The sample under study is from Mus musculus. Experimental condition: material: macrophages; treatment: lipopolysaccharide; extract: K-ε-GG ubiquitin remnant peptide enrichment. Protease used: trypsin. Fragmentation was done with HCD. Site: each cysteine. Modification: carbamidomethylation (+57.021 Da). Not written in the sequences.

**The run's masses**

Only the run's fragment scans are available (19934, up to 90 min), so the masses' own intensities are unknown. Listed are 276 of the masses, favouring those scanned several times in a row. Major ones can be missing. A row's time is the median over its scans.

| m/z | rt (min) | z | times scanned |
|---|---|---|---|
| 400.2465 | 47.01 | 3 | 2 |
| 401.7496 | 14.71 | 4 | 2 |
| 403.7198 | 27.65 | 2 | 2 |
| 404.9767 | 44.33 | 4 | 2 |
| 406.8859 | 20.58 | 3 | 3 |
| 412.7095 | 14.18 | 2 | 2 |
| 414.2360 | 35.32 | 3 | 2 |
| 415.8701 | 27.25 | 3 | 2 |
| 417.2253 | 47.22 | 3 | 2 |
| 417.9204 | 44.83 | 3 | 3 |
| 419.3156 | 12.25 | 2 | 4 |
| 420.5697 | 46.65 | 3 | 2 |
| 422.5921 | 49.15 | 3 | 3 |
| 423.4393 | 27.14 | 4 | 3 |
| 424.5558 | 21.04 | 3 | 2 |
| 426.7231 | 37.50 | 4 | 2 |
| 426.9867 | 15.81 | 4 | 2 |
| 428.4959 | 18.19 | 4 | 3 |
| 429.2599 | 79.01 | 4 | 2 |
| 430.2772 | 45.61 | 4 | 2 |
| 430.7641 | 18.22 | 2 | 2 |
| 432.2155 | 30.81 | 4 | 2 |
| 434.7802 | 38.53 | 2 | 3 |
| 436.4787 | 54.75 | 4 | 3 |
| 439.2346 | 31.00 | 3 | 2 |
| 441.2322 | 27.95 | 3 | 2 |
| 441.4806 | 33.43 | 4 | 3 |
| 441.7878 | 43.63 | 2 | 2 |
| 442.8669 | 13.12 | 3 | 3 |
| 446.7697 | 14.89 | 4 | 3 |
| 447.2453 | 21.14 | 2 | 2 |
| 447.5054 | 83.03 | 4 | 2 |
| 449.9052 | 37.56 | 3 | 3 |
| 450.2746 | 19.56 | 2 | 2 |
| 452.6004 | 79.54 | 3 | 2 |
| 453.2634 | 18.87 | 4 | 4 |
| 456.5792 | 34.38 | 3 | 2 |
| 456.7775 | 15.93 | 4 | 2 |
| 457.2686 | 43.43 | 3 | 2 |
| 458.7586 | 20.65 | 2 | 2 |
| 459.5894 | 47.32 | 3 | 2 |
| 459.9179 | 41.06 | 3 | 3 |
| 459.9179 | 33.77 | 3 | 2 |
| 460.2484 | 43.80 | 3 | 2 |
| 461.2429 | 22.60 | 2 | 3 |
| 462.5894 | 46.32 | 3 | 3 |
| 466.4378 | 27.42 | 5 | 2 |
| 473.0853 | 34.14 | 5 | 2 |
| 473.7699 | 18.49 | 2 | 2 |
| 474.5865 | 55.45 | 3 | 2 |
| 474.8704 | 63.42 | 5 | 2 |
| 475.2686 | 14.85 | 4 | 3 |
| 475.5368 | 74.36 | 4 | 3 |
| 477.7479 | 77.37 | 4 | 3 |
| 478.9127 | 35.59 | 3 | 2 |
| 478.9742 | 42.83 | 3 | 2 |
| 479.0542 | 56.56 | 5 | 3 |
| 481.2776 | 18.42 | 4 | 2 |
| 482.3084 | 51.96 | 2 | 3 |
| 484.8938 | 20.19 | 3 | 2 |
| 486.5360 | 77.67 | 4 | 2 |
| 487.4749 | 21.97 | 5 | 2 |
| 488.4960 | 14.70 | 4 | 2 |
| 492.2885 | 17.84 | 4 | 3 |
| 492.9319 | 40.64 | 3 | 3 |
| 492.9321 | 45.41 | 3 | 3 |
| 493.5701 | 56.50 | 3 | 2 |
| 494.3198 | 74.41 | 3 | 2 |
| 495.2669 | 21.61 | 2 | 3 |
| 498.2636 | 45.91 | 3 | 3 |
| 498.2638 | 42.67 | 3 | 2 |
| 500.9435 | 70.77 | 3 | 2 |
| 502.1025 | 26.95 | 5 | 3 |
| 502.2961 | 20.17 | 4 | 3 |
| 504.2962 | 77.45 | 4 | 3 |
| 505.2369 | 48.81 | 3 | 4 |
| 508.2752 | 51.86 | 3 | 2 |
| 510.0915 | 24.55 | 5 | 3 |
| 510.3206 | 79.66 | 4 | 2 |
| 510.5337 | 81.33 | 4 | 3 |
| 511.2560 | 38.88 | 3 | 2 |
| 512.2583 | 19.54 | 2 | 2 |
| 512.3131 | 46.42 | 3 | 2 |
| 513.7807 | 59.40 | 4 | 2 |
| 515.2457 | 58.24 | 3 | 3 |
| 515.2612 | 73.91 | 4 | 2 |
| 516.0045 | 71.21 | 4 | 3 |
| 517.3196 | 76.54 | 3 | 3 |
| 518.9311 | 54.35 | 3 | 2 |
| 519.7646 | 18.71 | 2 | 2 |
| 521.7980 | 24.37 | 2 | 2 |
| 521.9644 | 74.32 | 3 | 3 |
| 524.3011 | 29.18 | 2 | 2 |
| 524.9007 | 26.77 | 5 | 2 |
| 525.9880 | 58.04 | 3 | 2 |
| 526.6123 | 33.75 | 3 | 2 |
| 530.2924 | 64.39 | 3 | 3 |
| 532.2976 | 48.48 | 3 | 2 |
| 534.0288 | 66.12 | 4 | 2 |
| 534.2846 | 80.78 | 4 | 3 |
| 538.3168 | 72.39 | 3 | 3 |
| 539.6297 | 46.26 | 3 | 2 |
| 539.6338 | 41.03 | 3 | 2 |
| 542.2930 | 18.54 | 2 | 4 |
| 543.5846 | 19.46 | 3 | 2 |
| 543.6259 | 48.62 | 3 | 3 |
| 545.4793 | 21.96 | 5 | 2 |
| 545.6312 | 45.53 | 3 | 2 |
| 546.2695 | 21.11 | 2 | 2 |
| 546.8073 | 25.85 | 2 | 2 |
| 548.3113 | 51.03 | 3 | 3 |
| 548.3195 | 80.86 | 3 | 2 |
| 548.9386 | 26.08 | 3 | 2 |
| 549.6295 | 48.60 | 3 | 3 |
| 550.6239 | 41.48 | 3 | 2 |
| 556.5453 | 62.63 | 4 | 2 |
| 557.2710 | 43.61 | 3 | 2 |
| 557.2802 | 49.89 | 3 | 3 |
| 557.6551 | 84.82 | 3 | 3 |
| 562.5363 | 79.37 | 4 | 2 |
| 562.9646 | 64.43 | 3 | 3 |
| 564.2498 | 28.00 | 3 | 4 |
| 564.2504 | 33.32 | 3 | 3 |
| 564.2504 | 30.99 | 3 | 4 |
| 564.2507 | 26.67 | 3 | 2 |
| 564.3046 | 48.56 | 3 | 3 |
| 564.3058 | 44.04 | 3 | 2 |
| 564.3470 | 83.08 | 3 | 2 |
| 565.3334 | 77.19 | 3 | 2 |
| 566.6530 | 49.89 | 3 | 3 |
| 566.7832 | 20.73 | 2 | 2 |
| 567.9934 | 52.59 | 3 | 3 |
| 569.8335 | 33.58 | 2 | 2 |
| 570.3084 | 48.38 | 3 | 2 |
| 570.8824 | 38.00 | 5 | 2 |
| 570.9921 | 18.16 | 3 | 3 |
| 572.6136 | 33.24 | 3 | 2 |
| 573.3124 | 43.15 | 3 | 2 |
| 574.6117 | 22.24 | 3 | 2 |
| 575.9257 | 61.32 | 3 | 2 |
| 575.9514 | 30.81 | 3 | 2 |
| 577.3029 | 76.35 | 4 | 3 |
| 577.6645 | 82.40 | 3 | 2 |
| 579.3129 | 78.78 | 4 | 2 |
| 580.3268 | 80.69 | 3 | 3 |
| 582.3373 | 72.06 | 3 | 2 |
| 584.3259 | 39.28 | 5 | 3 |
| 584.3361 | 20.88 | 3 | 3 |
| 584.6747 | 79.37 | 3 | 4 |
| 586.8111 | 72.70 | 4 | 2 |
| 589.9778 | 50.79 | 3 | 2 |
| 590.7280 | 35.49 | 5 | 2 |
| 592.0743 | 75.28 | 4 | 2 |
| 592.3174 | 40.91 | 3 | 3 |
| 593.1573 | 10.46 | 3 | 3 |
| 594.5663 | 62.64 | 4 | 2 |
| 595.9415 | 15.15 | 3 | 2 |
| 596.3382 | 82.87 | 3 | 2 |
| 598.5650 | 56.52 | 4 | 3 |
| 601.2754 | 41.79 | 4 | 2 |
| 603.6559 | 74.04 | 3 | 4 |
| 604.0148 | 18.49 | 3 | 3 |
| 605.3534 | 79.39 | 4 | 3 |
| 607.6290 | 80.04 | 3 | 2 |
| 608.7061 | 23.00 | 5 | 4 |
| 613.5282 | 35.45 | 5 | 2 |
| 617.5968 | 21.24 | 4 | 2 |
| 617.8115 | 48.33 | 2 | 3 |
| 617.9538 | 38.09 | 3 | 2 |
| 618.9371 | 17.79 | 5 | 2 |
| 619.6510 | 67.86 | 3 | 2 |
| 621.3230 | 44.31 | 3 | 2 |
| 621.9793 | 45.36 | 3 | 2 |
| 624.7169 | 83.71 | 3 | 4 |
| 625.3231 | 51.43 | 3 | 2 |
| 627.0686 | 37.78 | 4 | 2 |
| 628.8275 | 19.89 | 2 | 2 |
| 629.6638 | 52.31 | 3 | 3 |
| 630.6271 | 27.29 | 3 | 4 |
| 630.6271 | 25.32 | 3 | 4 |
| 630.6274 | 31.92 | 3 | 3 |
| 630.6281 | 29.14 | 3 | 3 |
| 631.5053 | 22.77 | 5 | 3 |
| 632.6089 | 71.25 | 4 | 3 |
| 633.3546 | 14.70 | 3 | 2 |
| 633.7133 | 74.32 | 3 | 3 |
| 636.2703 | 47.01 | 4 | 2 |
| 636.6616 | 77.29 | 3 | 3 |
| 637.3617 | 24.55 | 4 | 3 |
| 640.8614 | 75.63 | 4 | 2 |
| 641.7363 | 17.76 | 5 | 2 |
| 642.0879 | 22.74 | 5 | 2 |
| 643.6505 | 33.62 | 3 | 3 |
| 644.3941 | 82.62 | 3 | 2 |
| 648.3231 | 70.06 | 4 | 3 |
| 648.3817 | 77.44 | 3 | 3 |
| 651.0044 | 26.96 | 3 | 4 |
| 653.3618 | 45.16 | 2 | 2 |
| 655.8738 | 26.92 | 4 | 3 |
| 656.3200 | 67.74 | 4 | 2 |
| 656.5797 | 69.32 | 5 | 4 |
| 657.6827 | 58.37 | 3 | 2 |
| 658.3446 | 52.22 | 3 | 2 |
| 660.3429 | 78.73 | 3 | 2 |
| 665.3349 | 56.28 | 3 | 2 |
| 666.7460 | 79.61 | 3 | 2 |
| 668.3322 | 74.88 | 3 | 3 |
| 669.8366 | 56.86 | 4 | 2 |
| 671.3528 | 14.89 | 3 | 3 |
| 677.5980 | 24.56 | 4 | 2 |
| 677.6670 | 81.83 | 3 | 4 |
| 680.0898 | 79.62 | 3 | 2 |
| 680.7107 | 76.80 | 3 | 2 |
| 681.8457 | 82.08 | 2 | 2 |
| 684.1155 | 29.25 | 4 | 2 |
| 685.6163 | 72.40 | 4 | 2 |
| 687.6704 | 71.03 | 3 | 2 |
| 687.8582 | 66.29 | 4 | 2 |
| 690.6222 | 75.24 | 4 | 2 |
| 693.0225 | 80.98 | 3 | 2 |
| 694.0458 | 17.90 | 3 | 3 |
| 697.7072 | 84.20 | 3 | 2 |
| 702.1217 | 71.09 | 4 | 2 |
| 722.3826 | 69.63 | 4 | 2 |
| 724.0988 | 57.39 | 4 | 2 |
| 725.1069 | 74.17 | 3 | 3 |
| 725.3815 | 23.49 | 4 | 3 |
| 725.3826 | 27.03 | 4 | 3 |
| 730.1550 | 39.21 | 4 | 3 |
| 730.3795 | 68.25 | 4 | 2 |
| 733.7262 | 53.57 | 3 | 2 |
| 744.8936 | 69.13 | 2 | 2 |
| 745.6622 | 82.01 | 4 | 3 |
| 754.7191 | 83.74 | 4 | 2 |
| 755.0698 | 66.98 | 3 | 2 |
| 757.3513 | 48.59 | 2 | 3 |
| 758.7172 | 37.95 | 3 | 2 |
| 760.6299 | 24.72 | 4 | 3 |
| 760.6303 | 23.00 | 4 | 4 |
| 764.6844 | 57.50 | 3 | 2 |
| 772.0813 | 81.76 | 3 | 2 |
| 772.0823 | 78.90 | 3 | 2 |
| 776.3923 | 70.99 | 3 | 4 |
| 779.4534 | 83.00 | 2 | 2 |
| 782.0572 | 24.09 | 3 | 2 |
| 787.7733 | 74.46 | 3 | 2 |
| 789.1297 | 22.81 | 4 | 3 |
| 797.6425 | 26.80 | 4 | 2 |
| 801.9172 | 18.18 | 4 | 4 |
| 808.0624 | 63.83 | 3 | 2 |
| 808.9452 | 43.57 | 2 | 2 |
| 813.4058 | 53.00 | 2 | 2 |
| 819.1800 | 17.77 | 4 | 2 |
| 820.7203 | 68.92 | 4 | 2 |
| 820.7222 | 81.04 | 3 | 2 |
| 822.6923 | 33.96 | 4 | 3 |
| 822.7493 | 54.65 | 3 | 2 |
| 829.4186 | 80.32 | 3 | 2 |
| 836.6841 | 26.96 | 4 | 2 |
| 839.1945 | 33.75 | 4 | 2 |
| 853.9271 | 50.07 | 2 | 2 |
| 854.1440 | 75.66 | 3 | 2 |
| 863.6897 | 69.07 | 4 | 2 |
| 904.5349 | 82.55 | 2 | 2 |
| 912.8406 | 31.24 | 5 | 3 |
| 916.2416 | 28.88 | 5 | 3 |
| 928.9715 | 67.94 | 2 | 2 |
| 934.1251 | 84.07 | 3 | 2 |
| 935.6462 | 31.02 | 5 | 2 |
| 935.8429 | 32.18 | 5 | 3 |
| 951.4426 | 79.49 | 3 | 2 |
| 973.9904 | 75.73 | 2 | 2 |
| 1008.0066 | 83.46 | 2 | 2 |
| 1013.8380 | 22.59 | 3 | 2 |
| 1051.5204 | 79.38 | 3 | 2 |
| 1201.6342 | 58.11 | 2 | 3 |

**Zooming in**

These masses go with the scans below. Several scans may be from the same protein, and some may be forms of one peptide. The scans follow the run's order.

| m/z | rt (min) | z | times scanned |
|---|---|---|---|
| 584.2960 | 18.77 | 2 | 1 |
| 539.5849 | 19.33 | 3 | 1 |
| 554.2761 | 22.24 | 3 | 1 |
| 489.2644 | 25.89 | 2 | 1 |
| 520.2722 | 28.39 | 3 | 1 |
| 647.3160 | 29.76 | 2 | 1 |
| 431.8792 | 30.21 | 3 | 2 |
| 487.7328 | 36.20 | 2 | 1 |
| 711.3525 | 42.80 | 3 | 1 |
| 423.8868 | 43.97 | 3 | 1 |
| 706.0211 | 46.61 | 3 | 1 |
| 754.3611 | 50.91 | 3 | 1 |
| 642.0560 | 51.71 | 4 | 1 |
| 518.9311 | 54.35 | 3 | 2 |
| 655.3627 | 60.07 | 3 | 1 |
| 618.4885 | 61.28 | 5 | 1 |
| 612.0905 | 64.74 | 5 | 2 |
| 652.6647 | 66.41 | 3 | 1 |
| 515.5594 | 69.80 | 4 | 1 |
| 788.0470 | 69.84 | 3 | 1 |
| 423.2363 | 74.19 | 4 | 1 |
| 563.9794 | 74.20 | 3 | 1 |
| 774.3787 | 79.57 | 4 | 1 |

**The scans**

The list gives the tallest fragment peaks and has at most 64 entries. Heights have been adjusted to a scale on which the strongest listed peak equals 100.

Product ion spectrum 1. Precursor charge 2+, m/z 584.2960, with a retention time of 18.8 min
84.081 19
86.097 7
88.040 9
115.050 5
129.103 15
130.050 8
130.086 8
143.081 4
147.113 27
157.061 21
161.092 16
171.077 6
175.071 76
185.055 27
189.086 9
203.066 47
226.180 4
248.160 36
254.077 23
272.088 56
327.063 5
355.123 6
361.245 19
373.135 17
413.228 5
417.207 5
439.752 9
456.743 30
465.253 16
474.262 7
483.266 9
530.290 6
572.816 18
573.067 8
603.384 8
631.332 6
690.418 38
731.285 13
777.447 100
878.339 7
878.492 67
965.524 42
Interpretation: DSSTSSK(gg)LTK (confidence 0.99)
Source protein: Oxysterol-binding protein-related protein 8 (Osbpl8, B9EJ86)
Identified fragments: y1 at 147.11; y2 at 248.16; y3 at 361.25; y4 at 603.38; y5 at 690.42; y6 at 777.45; y7 at 878.49; y7²⁺ at 439.75; y8 at 965.52; y8²⁺ at 483.27; b2 at 203.07; y1-H2O at 129.10; y1-NH3 at 130.09; y8-H2O²⁺ at 474.26; b2-H2O at 185.06; b3-H2O at 272.09; b4-H2O at 373.14; a1 at 88.04; a2 at 175.07; internal ST-CO at 161.09; internal ST-H2O at 171.08; internal ST at 189.09; internal SSK(gg) at 417.21; internal SSK(gg)L at 530.29; imm(K-NH3) at 84.08; imm(L/I) at 86.10

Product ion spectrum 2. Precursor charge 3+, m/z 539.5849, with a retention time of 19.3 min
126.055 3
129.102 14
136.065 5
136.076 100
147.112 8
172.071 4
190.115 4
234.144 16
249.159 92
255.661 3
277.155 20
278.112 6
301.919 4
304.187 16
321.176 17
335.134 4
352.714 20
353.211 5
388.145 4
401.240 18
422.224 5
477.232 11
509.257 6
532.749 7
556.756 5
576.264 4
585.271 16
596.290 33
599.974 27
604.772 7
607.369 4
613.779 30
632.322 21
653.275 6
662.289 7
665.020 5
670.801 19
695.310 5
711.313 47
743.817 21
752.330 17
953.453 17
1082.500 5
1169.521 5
Interpretation: LYNGSEK(gg)DSSTSSK (confidence 0.99)
Source protein: Oxysterol-binding protein-related protein 8 (Osbpl8, B9EJ86)
Identified fragments: y1 at 147.11; y2 at 234.14; y3 at 321.18; y4 at 422.22; y5 at 509.26; y6 at 596.29; y7 at 711.31; y8 at 953.45; y8²⁺ at 477.23; y9 at 1082.50; y10 at 1169.52; y10²⁺ at 585.27; y11²⁺ at 613.78; y12²⁺ at 670.80; y13²⁺ at 752.33; b2 at 277.16; y1-H2O at 129.10; y9-H2O²⁺ at 532.75; y10-H2O²⁺ at 576.26; y11-H2O²⁺ at 604.77; y12-NH3²⁺ at 662.29; y13-NH3²⁺ at 743.82; a2 at 249.16; internal NG at 172.07; internal YN at 278.11; internal YNG at 335.13; internal NGSE at 388.15; imm(Y) at 136.08

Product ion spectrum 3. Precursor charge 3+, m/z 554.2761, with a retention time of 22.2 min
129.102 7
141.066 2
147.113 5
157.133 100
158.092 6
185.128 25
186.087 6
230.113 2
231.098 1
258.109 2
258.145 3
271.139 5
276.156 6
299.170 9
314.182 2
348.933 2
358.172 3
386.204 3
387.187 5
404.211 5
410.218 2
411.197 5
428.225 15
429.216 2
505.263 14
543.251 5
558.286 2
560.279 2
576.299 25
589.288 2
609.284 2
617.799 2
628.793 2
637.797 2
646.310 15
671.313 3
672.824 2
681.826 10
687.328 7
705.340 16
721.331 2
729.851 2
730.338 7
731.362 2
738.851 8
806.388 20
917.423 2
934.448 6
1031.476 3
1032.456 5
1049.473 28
Interpretation: AINAK(gg)DQTEATQEK (confidence 0.99)
Source protein: Oxysterol-binding protein-related protein 8 (Osbpl8, B9EJ86)
Identified fragments: y1 at 147.11; y2 at 276.16; y3 at 404.21; y4 at 505.26; y5 at 576.30; y6 at 705.34; y7 at 806.39; y8 at 934.45; y9 at 1049.47; y10²⁺ at 646.31; y11²⁺ at 681.83; y12²⁺ at 738.85; b2 at 185.13; b3 at 299.17; y1-H2O at 129.10; y2-H2O at 258.15; y3-H2O at 386.20; y3-NH3 at 387.19; y5-H2O at 558.29; y6-H2O at 687.33; y8-NH3 at 917.42; y9-NH3 at 1032.46; y10-NH3²⁺ at 637.80; y11-H2O²⁺ at 672.82; y12-H2O²⁺ at 729.85; y12-NH3²⁺ at 730.34; a2 at 157.13; internal NA-CO at 158.09; internal NA at 186.09; internal QT at 230.11; internal TE at 231.10; internal QE at 258.11; internal AK(gg) at 314.18; internal K(gg)D at 358.17; internal NAK(gg) at 428.23; internal NAK(gg)D at 543.25

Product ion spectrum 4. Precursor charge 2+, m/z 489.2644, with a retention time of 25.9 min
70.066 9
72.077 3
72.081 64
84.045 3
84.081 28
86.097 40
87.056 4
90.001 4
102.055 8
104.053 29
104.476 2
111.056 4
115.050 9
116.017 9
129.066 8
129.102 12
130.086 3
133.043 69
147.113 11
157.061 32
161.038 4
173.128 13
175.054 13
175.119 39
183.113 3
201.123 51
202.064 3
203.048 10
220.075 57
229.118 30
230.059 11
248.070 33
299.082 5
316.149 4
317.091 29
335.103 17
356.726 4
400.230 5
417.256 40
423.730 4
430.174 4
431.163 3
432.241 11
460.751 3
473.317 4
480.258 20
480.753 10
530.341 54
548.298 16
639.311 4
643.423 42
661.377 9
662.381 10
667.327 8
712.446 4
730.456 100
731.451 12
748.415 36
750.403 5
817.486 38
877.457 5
Interpretation: CSSLLK(gg)R (confidence 0.99)
Source protein: Oxysterol-binding protein-related protein 8 (Osbpl8, B9EJ86)
Identified fragments: y1 at 175.12; y2 at 417.26; y3 at 530.34; y4 at 643.42; y5 at 730.46; y6 at 817.49; b2 at 248.07; b3 at 335.10; y2-NH3 at 400.23; y5-H2O at 712.45; y5-H2O²⁺ at 356.73; b2-H2O at 230.06; b3-H2O at 317.09; b4-H2O at 430.17; a1 at 133.04; a2 at 220.08; parent-H2O²⁺ at 480.26; parent-NH3²⁺ at 480.75; internal SL-CO at 173.13; internal SL-H2O at 183.11; internal SL at 201.12; imm(L/I) at 86.10

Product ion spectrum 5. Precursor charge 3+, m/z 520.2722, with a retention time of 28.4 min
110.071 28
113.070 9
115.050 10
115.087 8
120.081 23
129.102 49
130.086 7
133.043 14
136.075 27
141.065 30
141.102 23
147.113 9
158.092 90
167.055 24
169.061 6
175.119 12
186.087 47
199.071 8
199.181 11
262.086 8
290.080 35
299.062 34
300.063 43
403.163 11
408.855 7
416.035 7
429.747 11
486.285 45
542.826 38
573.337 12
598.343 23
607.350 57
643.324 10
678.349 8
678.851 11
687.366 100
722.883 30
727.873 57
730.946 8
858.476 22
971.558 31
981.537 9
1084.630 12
Interpretation: NACEIIERPSK(gg)K (confidence 0.99)
Source protein: Oxysterol-binding protein-related protein 8 (Osbpl8, B9EJ86)
Identified fragments: y1 at 147.11; y4 at 573.34; y6 at 858.48; y6²⁺ at 429.75; y7 at 971.56; y7²⁺ at 486.29; y8 at 1084.63; y8²⁺ at 542.83; y9²⁺ at 607.35; y10²⁺ at 687.37; y11²⁺ at 722.88; b2 at 186.09; y1-H2O at 129.10; y1-NH3 at 130.09; y9-H2O²⁺ at 598.34; y10-H2O²⁺ at 678.35; y10-NH3²⁺ at 678.85; b2-NH3 at 169.06; a2 at 158.09; internal CE-CO at 262.09; internal CE at 290.08; internal CEI at 403.16; imm(C(cam)) at 133.04

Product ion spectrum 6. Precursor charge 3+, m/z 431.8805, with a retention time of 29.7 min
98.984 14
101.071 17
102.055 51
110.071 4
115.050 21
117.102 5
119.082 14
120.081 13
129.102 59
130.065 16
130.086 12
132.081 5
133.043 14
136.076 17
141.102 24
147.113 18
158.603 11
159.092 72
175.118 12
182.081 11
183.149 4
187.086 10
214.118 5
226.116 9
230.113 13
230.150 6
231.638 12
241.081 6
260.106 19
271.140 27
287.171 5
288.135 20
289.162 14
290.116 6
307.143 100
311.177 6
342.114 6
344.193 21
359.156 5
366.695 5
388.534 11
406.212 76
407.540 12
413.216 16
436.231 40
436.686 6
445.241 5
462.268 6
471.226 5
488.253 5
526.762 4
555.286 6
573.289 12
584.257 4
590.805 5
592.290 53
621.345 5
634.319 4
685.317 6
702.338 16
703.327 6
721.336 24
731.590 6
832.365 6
Interpretation: TK(gg)TQEWVCK (confidence 0.99)
Source protein: Oxysterol-binding protein-related protein 8 (Osbpl8, B9EJ86)
Identified fragments: y1 at 147.11; y2 at 307.14; y3 at 406.21; y4 at 592.29; y5 at 721.34; b2 at 344.19; b3 at 445.24; b5 at 702.34; y1-H2O at 129.10; y1-NH3 at 130.09; y2-NH3 at 290.12; y4-NH3²⁺ at 288.14; y5-H2O at 703.33; y6-NH3 at 832.37; b3-H2O²⁺ at 214.12; b4-H2O at 555.29; b5-NH3 at 685.32; internal TQ at 230.11; internal VC at 260.11; internal TQE at 359.16; imm(Q) at 101.07; imm(E) at 102.06; imm(C(cam)) at 133.04; imm(W) at 159.09

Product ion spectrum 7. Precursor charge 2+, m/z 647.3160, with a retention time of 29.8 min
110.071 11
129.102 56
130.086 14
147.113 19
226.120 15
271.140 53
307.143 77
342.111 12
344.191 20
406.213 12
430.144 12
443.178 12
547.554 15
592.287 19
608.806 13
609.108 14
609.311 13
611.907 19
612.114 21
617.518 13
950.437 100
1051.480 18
The same neutral mass as scan 6, at another charge and at about the same time. Shared peaks include that scan's b2, y1, y2, y3 and y4.
Interpretation: TK(gg)TQEWVCK (confidence 0.99)
Source protein: Oxysterol-binding protein-related protein 8 (Osbpl8, B9EJ86)
Identified fragments: y1 at 147.11; y2 at 307.14; y3 at 406.21; y4 at 592.29; y7 at 950.44; b2 at 344.19; y1-H2O at 129.10; y1-NH3 at 130.09

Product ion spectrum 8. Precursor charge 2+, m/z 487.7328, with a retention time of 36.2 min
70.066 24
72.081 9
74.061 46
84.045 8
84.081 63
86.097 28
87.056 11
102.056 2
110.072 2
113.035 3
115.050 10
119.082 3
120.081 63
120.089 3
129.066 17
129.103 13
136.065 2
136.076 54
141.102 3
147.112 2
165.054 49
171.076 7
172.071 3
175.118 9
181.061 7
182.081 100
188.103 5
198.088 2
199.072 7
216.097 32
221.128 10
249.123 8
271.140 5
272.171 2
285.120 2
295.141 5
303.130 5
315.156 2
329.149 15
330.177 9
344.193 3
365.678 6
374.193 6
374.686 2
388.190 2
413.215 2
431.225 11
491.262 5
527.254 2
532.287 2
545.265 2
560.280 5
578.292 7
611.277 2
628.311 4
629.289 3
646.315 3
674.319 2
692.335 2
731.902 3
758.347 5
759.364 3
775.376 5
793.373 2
Interpretation: TNSK(gg)TFY (confidence 0.99)
Source protein: Oxysterol-binding protein-related protein 8 (Osbpl8, B9EJ86)
Identified fragments: y1 at 182.08; y2 at 329.15; y5 at 759.36; b2 at 216.10; b3 at 303.13; b4 at 545.27; b5 at 646.32; b6 at 793.37; b2-H2O at 198.09; b2-NH3 at 199.07; b3-H2O at 285.12; b4-H2O at 527.25; b5-H2O at 628.31; b5-NH3 at 629.29; b6-H2O at 775.38; b6-H2O²⁺ at 388.19; a1 at 74.06; a2 at 188.10; internal TF-CO at 221.13; internal TF at 249.12; internal SK(gg) at 330.18; internal K(gg)T at 344.19; internal SK(gg)T-H2O at 413.22; internal SK(gg)T at 431.23; internal K(gg)TF at 491.26; internal SK(gg)TF at 578.29; imm(N) at 87.06; imm(F) at 120.08; imm(Y) at 136.08

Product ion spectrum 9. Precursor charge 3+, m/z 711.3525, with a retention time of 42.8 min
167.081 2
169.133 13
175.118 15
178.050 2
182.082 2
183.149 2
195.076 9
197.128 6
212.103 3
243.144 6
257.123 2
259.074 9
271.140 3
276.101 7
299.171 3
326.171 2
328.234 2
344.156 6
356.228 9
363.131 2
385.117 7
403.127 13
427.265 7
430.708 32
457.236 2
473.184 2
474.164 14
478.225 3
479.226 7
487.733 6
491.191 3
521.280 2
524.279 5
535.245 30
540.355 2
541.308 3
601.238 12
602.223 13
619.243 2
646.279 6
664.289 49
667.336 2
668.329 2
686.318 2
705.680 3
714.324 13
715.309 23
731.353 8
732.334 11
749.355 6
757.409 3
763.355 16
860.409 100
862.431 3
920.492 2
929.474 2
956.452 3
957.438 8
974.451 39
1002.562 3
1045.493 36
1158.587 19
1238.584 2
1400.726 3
Interpretation: QM(ox)SGAQIK(gg)IANPVEGSTDR (confidence 0.99)
Source protein: Poly(rC)-binding protein 2 (Pcbp2, Q61990)
Identified fragments: y1 at 175.12; y4 at 478.23; y5 at 535.25; y6 at 664.29; y7 at 763.36; y8 at 860.41; y8²⁺ at 430.71; y9 at 974.45; y10 at 1045.49; y13²⁺ at 757.41; b2 at 276.10; b3 at 363.13; b5 at 491.19; b6 at 619.24; b7 at 732.33; b8²⁺ at 487.73; b10 at 1158.59; y6-H2O at 646.28; b2-CH4SO at 212.10; b2-NH3 at 259.07; b4-NH3 at 403.13; b5-H2O at 473.18; b5-NH3 at 474.16; b6-H2O at 601.24; b6-NH3 at 602.22; b7-H2O at 714.32; b7-NH3 at 715.31; b8-H2O at 956.45; b8-NH3 at 957.44; b8-NH3²⁺ at 479.23; b16-H2O²⁺ at 862.43; parent-NH3³⁺ at 705.68; internal PV-CO at 169.13; internal PV at 197.13; internal GAQ at 257.12; internal IAN at 299.17; internal PVE at 326.17; internal IK(gg)-CO at 328.23; internal SGAQ at 344.16; internal IK(gg) at 356.23; internal K(gg)IA at 427.27; internal K(gg)IAN at 541.31

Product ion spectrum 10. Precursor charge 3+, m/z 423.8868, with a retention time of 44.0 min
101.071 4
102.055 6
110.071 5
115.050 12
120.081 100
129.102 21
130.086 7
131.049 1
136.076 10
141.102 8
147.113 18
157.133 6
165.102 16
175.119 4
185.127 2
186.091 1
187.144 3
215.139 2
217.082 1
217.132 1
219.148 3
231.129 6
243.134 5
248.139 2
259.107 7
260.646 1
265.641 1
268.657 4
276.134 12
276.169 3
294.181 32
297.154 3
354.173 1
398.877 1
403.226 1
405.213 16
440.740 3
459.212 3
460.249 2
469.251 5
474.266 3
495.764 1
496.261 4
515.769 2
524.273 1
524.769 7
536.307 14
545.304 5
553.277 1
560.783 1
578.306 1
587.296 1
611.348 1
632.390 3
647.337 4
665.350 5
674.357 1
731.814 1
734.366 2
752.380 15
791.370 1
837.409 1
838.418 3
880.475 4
Interpretation: FQK(gg)SELEFK (confidence 0.99)
Source protein: N-acetylneuraminate-9-phosphate synthase (Nans, Q99J77)
Identified fragments: y1 at 147.11; y2 at 294.18; y4 at 536.31; y4²⁺ at 268.66; y5 at 665.35; y6 at 752.38; b2 at 276.13; y1-H2O at 129.10; y1-NH3 at 130.09; y2-H2O at 276.17; y3-H2O at 405.21; y5-H2O at 647.34; y6-H2O at 734.37; b2-NH3 at 259.11; b4-H2O at 587.30; a2 at 248.14; internal EL-CO at 215.14; internal SE at 217.08; internal EL at 243.13; imm(Q) at 101.07; imm(E) at 102.06; imm(F) at 120.08

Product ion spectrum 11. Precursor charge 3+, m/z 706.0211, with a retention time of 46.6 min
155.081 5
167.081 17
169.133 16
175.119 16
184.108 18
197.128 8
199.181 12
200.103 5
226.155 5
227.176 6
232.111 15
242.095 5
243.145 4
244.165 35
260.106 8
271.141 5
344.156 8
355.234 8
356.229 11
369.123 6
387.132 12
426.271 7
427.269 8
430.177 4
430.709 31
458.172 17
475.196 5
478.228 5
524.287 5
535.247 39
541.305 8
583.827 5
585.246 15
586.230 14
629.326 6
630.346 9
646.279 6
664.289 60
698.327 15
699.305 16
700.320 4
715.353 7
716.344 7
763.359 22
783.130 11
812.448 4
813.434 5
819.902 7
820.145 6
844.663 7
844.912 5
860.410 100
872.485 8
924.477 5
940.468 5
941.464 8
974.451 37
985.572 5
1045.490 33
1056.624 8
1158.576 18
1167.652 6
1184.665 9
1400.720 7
Compared with scan 9, the neutral mass is about 15.99 Da lighter. Shared peaks include that scan's y4, y5, y6, y7, y8, y8²⁺, y9 and y10. Shifted by that mass: scan 9's b2 to 260.11, b5 to 475.20, b7 to 716.34.
Interpretation: QMSGAQIK(gg)IANPVEGSTDR (confidence 0.99)
Source protein: Poly(rC)-binding protein 2 (Pcbp2, Q61990)
Identified fragments: y1 at 175.12; y4 at 478.23; y5 at 535.25; y6 at 664.29; y7 at 763.36; y8 at 860.41; y8²⁺ at 430.71; y9 at 974.45; y10 at 1045.49; y11 at 1158.58; y12 at 1400.72; b2 at 260.11; b5 at 475.20; b7 at 716.34; y6-H2O at 646.28; b2-H2O at 242.10; b4-NH3 at 387.13; b5-NH3 at 458.17; b6-H2O at 585.25; b6-NH3 at 586.23; b7-H2O at 698.33; b8-H2O at 940.47; a2 at 232.11; internal PV-CO at 169.13; internal PV at 197.13; internal AQ at 200.10; internal SGAQ at 344.16; internal IK(gg) at 356.23; internal K(gg)IA at 427.27; internal K(gg)IAN at 541.31

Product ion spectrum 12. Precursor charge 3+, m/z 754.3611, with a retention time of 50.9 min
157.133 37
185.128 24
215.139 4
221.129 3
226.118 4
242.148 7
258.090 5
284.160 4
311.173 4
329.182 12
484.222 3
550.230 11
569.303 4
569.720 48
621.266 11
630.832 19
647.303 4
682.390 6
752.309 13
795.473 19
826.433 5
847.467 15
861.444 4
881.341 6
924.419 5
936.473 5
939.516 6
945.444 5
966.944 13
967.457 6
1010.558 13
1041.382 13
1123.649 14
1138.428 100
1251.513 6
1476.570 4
Interpretation: ALGSPTK(gg)QLLPCEMACNEK (confidence 0.99)
Source protein: N-acetylneuraminate-9-phosphate synthase (Nans, Q99J77)
Identified fragments: y4 at 550.23; y5 at 621.27; y6 at 752.31; y7 at 881.34; y8 at 1041.38; y9 at 1138.43; y9²⁺ at 569.72; y10 at 1251.51; y15²⁺ at 966.94; b2 at 185.13; b3 at 242.15; b4 at 329.18; b9 at 1010.56; b10 at 1123.65; b4-H2O at 311.17; a2 at 157.13; internal PC at 258.09; internal PTK(gg)Q at 569.30; internal PTK(gg)QL at 682.39; internal PTK(gg)QLL at 795.47

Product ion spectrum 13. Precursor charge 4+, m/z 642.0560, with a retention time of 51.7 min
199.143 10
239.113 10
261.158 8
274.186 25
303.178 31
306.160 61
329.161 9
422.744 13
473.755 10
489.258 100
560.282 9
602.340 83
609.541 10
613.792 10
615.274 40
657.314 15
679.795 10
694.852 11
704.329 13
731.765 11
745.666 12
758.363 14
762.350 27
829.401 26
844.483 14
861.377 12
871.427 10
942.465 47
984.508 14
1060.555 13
Interpretation: HTVKFEEQDDFESEK(gg)LWQR (confidence 0.90)
Source protein: Oxysterol-binding protein-related protein 8 (Osbpl8, B9EJ86)
Identified fragments: y2 at 303.18; y3 at 489.26; y4 at 602.34; y5 at 844.48; y5²⁺ at 422.74; y7 at 1060.56; b2 at 239.11; b7 at 871.43; b10²⁺ at 615.27; b14²⁺ at 861.38; b11-H2O²⁺ at 679.80

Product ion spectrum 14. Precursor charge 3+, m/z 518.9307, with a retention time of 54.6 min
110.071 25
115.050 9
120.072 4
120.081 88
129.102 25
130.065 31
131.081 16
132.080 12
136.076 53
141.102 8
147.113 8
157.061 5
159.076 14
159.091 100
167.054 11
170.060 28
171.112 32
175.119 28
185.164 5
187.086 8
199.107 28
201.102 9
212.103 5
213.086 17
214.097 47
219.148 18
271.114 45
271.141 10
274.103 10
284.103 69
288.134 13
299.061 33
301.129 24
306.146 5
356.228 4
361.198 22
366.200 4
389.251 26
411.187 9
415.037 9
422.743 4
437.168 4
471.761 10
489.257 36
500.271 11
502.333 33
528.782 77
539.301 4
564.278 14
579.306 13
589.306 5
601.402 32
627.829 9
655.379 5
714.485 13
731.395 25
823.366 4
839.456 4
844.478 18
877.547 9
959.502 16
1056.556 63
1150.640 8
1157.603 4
Interpretation: WNPTPDIK(gg)QWR (confidence 0.99)
Source protein: Oxysterol-binding protein-related protein 8 (Osbpl8, B9EJ86)
Identified fragments: y1 at 175.12; y2 at 361.20; y3 at 489.26; y4 at 731.40; y4²⁺ at 366.20; y5 at 844.48; y5²⁺ at 422.74; y6 at 959.50; y7 at 1056.56; y7²⁺ at 528.78; y8 at 1157.60; y8²⁺ at 579.31; y9²⁺ at 627.83; b2 at 301.13; b2-NH3 at 284.10; internal PTPD at 411.19; imm(W) at 159.09

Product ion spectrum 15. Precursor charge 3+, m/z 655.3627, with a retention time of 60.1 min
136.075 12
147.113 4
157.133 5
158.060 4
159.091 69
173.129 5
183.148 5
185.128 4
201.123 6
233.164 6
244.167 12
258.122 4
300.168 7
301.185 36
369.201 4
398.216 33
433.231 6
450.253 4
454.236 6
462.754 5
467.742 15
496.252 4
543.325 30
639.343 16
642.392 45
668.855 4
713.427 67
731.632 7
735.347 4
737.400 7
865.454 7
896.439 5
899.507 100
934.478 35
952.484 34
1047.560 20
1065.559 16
Interpretation: LFHPLEQSIWAVK(gg)GPK (confidence 0.99)
Source protein: Oxysterol-binding protein-related protein 8 (Osbpl8, B9EJ86)
Identified fragments: y1 at 147.11; y2 at 244.17; y3 at 301.19; y4 at 543.33; y5 at 642.39; y6 at 713.43; y7 at 899.51; y7²⁺ at 450.25; b3 at 398.22; b6 at 737.40; b6²⁺ at 369.20; b7 at 865.45; b7²⁺ at 433.23; b8 at 952.48; b9 at 1065.56; b8-H2O at 934.48; b8-H2O²⁺ at 467.74; b9-H2O at 1047.56; a2 at 233.16; internal SI-CO at 173.13; internal SI at 201.12; internal WA at 258.12; internal IW at 300.17; imm(W) at 159.09

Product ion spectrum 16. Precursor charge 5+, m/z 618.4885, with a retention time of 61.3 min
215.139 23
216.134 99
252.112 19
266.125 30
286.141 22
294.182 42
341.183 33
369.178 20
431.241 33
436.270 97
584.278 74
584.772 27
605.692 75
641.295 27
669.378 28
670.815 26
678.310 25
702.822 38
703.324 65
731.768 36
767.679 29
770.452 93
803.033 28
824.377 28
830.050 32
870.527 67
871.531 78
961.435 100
Interpretation: SKEGSIWNHQPCFLKDW(diox)EM(ox)HVHFK (confidence 0.35); alternatively anything else (confidence 0.65)
Source protein: Vesicular integral-membrane protein VIP36 (Lman2, Q9DBH5), if the peptide is right
Identified fragments: y2 at 294.18; y3 at 431.24; y10²⁺ at 702.82; y14²⁺ at 961.44; y14³⁺ at 641.30; y17³⁺ at 767.68; b2 at 216.13; b10²⁺ at 584.28; y12-NH3²⁺ at 824.38; parent-CH4SO⁵⁺ at 605.69; y10²⁺ M+1 at 703.32

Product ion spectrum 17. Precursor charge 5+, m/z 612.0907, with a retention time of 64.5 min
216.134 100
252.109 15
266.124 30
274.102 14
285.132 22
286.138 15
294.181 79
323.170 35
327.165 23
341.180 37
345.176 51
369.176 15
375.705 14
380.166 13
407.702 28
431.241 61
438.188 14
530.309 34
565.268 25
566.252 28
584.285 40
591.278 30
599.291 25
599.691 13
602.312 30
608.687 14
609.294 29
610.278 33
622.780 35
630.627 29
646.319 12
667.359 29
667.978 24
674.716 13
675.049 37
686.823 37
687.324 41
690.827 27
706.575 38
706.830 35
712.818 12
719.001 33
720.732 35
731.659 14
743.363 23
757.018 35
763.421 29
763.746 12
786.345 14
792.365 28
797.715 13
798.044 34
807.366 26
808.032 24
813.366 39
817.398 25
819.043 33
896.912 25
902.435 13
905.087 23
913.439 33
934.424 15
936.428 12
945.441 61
Interpretation: SKEGSIWNHQPCFLKDWEM(ox)HVHFK (confidence 0.99)
Source protein: Vesicular integral-membrane protein VIP36 (Lman2, Q9DBH5)
Identified fragments: y2 at 294.18; y3 at 431.24; y4 at 530.31; y5 at 667.36; y6²⁺ at 407.70; y8²⁺ at 565.27; y9²⁺ at 622.78; y10²⁺ at 686.82; y11²⁺ at 743.36; y13²⁺ at 896.91; y14²⁺ at 945.44; y14³⁺ at 630.63; y16³⁺ at 719.00; y17³⁺ at 757.02; y18³⁺ at 819.04; b2 at 216.13; b3 at 345.18; b6 at 602.31; b8 at 902.44; b10²⁺ at 584.29; b12²⁺ at 712.82; b13²⁺ at 786.35; y6-CH4SO²⁺ at 375.71; y14-CH4SO²⁺ at 913.44; y14-H2O²⁺ at 936.43; b3-H2O at 327.17; parent-CH4SO⁵⁺ at 599.29; parent-NH3⁵⁺ at 608.69; internal NH at 252.11; internal HQ at 266.12; internal EGS at 274.10; internal HF at 285.13; internal NHQ at 380.17; internal WNH at 438.19; y10²⁺ M+1 at 687.32

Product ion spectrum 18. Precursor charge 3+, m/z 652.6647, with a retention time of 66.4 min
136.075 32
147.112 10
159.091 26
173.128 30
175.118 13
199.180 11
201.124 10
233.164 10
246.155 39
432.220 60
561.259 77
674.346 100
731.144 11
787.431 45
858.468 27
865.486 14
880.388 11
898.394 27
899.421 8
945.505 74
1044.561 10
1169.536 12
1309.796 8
Interpretation: SK(gg)FYGNSLSAILEGEAR (confidence 0.99)
Source protein: Oxysterol-binding protein-related protein 8 (Osbpl8, B9EJ86)
Identified fragments: y1 at 175.12; y2 at 246.16; y4 at 432.22; y5 at 561.26; y6 at 674.35; y7 at 787.43; y8 at 858.47; y9 at 945.51; b7 at 898.39; b7-H2O at 880.39; internal SL-CO at 173.13; internal SL at 201.12; imm(Y) at 136.08

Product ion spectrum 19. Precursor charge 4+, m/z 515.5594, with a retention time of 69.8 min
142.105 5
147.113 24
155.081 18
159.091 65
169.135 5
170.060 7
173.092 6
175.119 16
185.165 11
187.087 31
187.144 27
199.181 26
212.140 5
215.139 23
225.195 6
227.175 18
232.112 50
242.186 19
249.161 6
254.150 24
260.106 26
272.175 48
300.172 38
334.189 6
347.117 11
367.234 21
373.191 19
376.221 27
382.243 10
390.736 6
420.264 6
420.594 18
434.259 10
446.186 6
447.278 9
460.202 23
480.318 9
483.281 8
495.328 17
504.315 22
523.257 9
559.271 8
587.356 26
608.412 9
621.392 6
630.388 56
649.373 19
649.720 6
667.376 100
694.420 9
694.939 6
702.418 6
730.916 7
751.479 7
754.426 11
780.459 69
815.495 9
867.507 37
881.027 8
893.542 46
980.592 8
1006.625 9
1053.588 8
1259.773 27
Interpretation: LWCVLKPGVLLIYKTQK (confidence 0.99)
Source protein: Oxysterol-binding protein-related protein 8 (Osbpl8, B9EJ86)
Identified fragments: y1 at 147.11; y3 at 376.22; y4 at 504.32; y5 at 667.38; y5²⁺ at 334.19; y6 at 780.46; y6²⁺ at 390.74; y7 at 893.54; y7²⁺ at 447.28; y8 at 1006.63; y11 at 1259.77; y11²⁺ at 630.39; y11³⁺ at 420.59; y15³⁺ at 587.36; y16³⁺ at 649.37; b2 at 300.17; b3 at 460.20; b4 at 559.27; b9 at 1053.59; y11-H2O²⁺ at 621.39; a2 at 272.18; internal PG at 155.08; internal LL-CO at 199.18; internal LL at 227.18; internal CV-CO at 232.11; internal LK at 242.19; internal PGV at 254.15; internal CV at 260.11; internal WC at 347.12; internal PGVL at 367.23; internal CVL at 373.19; internal KPGV at 382.24; internal WCV at 446.19; internal PGVLL at 480.32; imm(W) at 159.09

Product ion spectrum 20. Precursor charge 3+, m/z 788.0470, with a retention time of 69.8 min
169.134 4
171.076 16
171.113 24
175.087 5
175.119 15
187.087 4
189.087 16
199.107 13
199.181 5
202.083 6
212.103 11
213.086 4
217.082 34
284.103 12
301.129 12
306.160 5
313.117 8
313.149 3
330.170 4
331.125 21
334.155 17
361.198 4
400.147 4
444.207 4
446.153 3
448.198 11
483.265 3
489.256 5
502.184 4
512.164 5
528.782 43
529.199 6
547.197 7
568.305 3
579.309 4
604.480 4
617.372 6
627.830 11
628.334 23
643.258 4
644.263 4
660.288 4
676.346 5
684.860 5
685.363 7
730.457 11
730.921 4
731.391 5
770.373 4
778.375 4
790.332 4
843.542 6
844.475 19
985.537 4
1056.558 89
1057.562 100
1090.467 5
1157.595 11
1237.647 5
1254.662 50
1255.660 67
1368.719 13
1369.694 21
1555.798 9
Interpretation: TDNSEIFWNPTPDIK(gg)QWR as its M+1 isotope (confidence 0.98)
Source protein: Oxysterol-binding protein-related protein 8 (Osbpl8, B9EJ86)
Identified fragments: y1 at 175.12; y2 at 361.20; y3 at 489.26; y4 at 731.39; y5 at 844.48; y7 at 1056.56; y7²⁺ at 528.78; y8 at 1157.60; y8²⁺ at 579.31; y9 at 1254.66; y9²⁺ at 627.83; y10 at 1368.72; y10²⁺ at 684.86; b2 at 217.08; b3 at 331.13; b5 at 547.20; b6 at 660.29; y9-NH3 at 1237.65; y10-NH3²⁺ at 676.35; b3-H2O at 313.12; b4-H2O at 400.15; b5-H2O at 529.20; b6-NH3 at 643.26; b7-NH3 at 790.33; b9-NH3 at 1090.47; a2 at 189.09; internal PT-CO at 171.11; internal PT at 199.11; internal NS at 202.08; internal NP at 212.10; internal PD at 213.09; internal WN at 301.13; internal FW-CO at 306.16; internal NPT at 313.15; internal FW at 334.16; internal NSEI at 444.21; internal DNSE at 446.15; internal FWN at 448.20; internal PDIK(gg) at 568.31; y9²⁺ M+1 at 628.33; b6-NH3 M+1 at 644.26; y10²⁺ M+1 at 685.36; y7 M+1 at 1057.56; y9 M+1 at 1255.66

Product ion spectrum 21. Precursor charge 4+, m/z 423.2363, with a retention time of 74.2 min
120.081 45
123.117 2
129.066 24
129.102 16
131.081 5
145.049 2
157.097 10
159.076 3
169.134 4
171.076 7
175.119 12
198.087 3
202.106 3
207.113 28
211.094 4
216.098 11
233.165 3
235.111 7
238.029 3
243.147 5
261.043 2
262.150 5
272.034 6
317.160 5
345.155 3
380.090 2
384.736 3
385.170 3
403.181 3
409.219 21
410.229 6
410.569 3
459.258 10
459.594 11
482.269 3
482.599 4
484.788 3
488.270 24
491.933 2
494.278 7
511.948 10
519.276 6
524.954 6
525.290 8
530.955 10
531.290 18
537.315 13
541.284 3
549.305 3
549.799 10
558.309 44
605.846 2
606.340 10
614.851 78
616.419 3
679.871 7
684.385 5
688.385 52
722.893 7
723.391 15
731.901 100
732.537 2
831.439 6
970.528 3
Interpretation: VGASFLQRFFKFSR (confidence 0.99)
Source protein: Aspartate aminotransferase, mitochondrial (Got2, P05202)
Identified fragments: y1 at 175.12; y2 at 262.15; y3 at 409.22; y4 at 537.32; y5 at 684.39; y7²⁺ at 494.28; y8²⁺ at 558.31; y9²⁺ at 614.85; y10²⁺ at 688.39; y10³⁺ at 459.26; y11²⁺ at 731.90; y11³⁺ at 488.27; y12³⁺ at 511.95; y13³⁺ at 530.96; b2 at 157.10; y7-NH3 at 970.53; y8-H2O²⁺ at 549.31; y8-NH3²⁺ at 549.80; y9-H2O²⁺ at 605.85; y9-NH3²⁺ at 606.34; y10-NH3²⁺ at 679.87; y11-H2O²⁺ at 722.89; y11-NH3²⁺ at 723.39; a2 at 129.10; internal GA at 129.07; internal AS-CO at 131.08; internal AS at 159.08; internal GAS-H2O at 198.09; internal GAS at 216.10; imm(F) at 120.08; y10³⁺ M+1 at 459.59; y13³⁺ M+1 at 531.29

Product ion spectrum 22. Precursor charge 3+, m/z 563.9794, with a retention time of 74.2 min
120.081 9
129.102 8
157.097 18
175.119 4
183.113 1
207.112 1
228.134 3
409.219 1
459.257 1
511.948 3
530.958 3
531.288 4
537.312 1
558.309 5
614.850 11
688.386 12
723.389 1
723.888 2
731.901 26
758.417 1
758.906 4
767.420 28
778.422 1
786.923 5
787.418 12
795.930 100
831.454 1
Same neutral mass as scan 21, at another charge and at about the same time. The peaks in common include scan 21's y3, y4, y8²⁺, y9²⁺, y10²⁺, y11²⁺, y12³⁺ and y13³⁺.
Interpretation: VGASFLQRFFKFSR (confidence 0.99)
Source protein: Aspartate aminotransferase, mitochondrial (Got2, P05202)
Identified fragments: y1 at 175.12; y3 at 409.22; y4 at 537.31; y6 at 831.45; y8²⁺ at 558.31; y9²⁺ at 614.85; y10²⁺ at 688.39; y11²⁺ at 731.90; y12²⁺ at 767.42; y12³⁺ at 511.95; y13²⁺ at 795.93; y13³⁺ at 530.96; b2 at 157.10; b3 at 228.13; y11-NH3²⁺ at 723.39; y12-NH3²⁺ at 758.91; y13-H2O²⁺ at 786.92; y13-NH3²⁺ at 787.42; a2 at 129.10; imm(F) at 120.08; y13³⁺ M+1 at 531.29; y11-NH3²⁺ M+1 at 723.89

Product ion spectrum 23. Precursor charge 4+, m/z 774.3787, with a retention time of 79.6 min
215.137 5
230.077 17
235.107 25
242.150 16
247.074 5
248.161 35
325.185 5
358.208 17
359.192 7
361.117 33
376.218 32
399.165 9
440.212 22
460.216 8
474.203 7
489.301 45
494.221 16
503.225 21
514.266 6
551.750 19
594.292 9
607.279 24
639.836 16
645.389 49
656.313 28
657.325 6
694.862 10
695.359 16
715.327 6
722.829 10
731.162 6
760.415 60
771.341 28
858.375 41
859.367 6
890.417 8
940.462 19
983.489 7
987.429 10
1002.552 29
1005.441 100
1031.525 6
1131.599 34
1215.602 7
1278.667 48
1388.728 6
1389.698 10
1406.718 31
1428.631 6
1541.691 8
Interpretation: FSDTRPWDPLNDMIQFEK(gg)DGVIQTK (confidence 0.99)
Source protein: Oxysterol-binding protein-related protein 8 (Osbpl8, B9EJ86)
Identified fragments: y2 at 248.16; y3 at 376.22; y4 at 489.30; y6 at 645.39; y7 at 760.42; y8 at 1002.55; y9 at 1131.60; y10 at 1278.67; y10²⁺ at 639.84; y11 at 1406.72; y15²⁺ at 940.46; b2 at 235.11; b5 at 607.28; b7 at 890.42; b8 at 1005.44; b8²⁺ at 503.23; b9²⁺ at 551.75; b12²⁺ at 722.83; y3-H2O at 358.21; y3-NH3 at 359.19; y11-H2O at 1388.73; y11-NH3 at 1389.70; y11-H2O²⁺ at 694.86; y11-NH3²⁺ at 695.36; b8-H2O at 987.43; b8-H2O²⁺ at 494.22; b11-H2O²⁺ at 656.31; internal ND at 230.08; internal IQ at 242.15; internal DM at 247.07; internal PLN at 325.19; internal NDM at 361.12; internal PWD at 399.17; internal DPLN at 440.21; internal SDTR at 460.22; internal LNDM at 474.20

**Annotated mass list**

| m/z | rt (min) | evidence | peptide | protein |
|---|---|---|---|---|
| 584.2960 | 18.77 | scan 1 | DSSTSSK(gg)LTK | Osbpl8 |
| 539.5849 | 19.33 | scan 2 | LYNGSEK(gg)DSSTSSK | Osbpl8 |
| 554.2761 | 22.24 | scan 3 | AINAK(gg)DQTEATQEK | Osbpl8 |
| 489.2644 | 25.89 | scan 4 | CSSLLK(gg)R | Osbpl8 |
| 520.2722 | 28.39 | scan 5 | NACEIIERPSK(gg)K | Osbpl8 |
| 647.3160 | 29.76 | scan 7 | TK(gg)TQEWVCK | Osbpl8 |
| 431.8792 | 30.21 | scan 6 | TK(gg)TQEWVCK | Osbpl8 |
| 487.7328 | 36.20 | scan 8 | TNSK(gg)TFY | Osbpl8 |
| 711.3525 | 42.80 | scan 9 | QM(ox)SGAQIK(gg)IANPVEGSTDR | Pcbp2 |
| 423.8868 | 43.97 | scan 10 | FQK(gg)SELEFK | Nans |
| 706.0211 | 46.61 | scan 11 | QMSGAQIK(gg)IANPVEGSTDR | Pcbp2 |
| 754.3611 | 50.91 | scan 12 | ALGSPTK(gg)QLLPCEMACNEK | Nans |
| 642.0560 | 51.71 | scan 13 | HTVKFEEQDDFESEK(gg)LWQR | Osbpl8 |
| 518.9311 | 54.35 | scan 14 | WNPTPDIK(gg)QWR | Osbpl8 |
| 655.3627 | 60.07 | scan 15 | LFHPLEQSIWAVK(gg)GPK | Osbpl8 |
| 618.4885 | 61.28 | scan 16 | SKEGSIWNHQPCFLKDW(diox)EM(ox)HVHFK (only a guess) | Lman2, if the peptide is right |
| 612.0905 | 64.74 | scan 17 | SKEGSIWNHQPCFLKDWEM(ox)HVHFK | Lman2 |
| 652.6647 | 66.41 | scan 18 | SK(gg)FYGNSLSAILEGEAR | Osbpl8 |
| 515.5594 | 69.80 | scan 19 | LWCVLKPGVLLIYKTQK | Osbpl8 |
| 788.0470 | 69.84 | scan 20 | TDNSEIFWNPTPDIK(gg)QWR as its M+1 isotope | Osbpl8 |
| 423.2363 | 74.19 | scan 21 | VGASFLQRFFKFSR | Got2 |
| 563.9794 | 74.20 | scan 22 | VGASFLQRFFKFSR | Got2 |
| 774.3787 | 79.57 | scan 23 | FSDTRPWDPLNDMIQFEK(gg)DGVIQTK | Osbpl8 |

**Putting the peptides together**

- Scans 1, 2, 3, 4, 5, 6, 7, 8, 13, 14, 15, 18, 19, 20 and 23: 14 peptides of Oxysterol-binding protein-related protein 8 (Osbpl8, B9EJ86). These scans cover residues 101-117, 167-183, 194-205, 212-227, 266-272, 501-507, 540-556, 650-667, 671-689, 693-706, 722-730 and 745-769 of its 889 residues.
- Scans 10 and 12: 2 peptides of N-acetylneuraminate-9-phosphate synthase (Nans, Q99J77). These scans cover residues 53-61 and 272-290 of its 359 residues.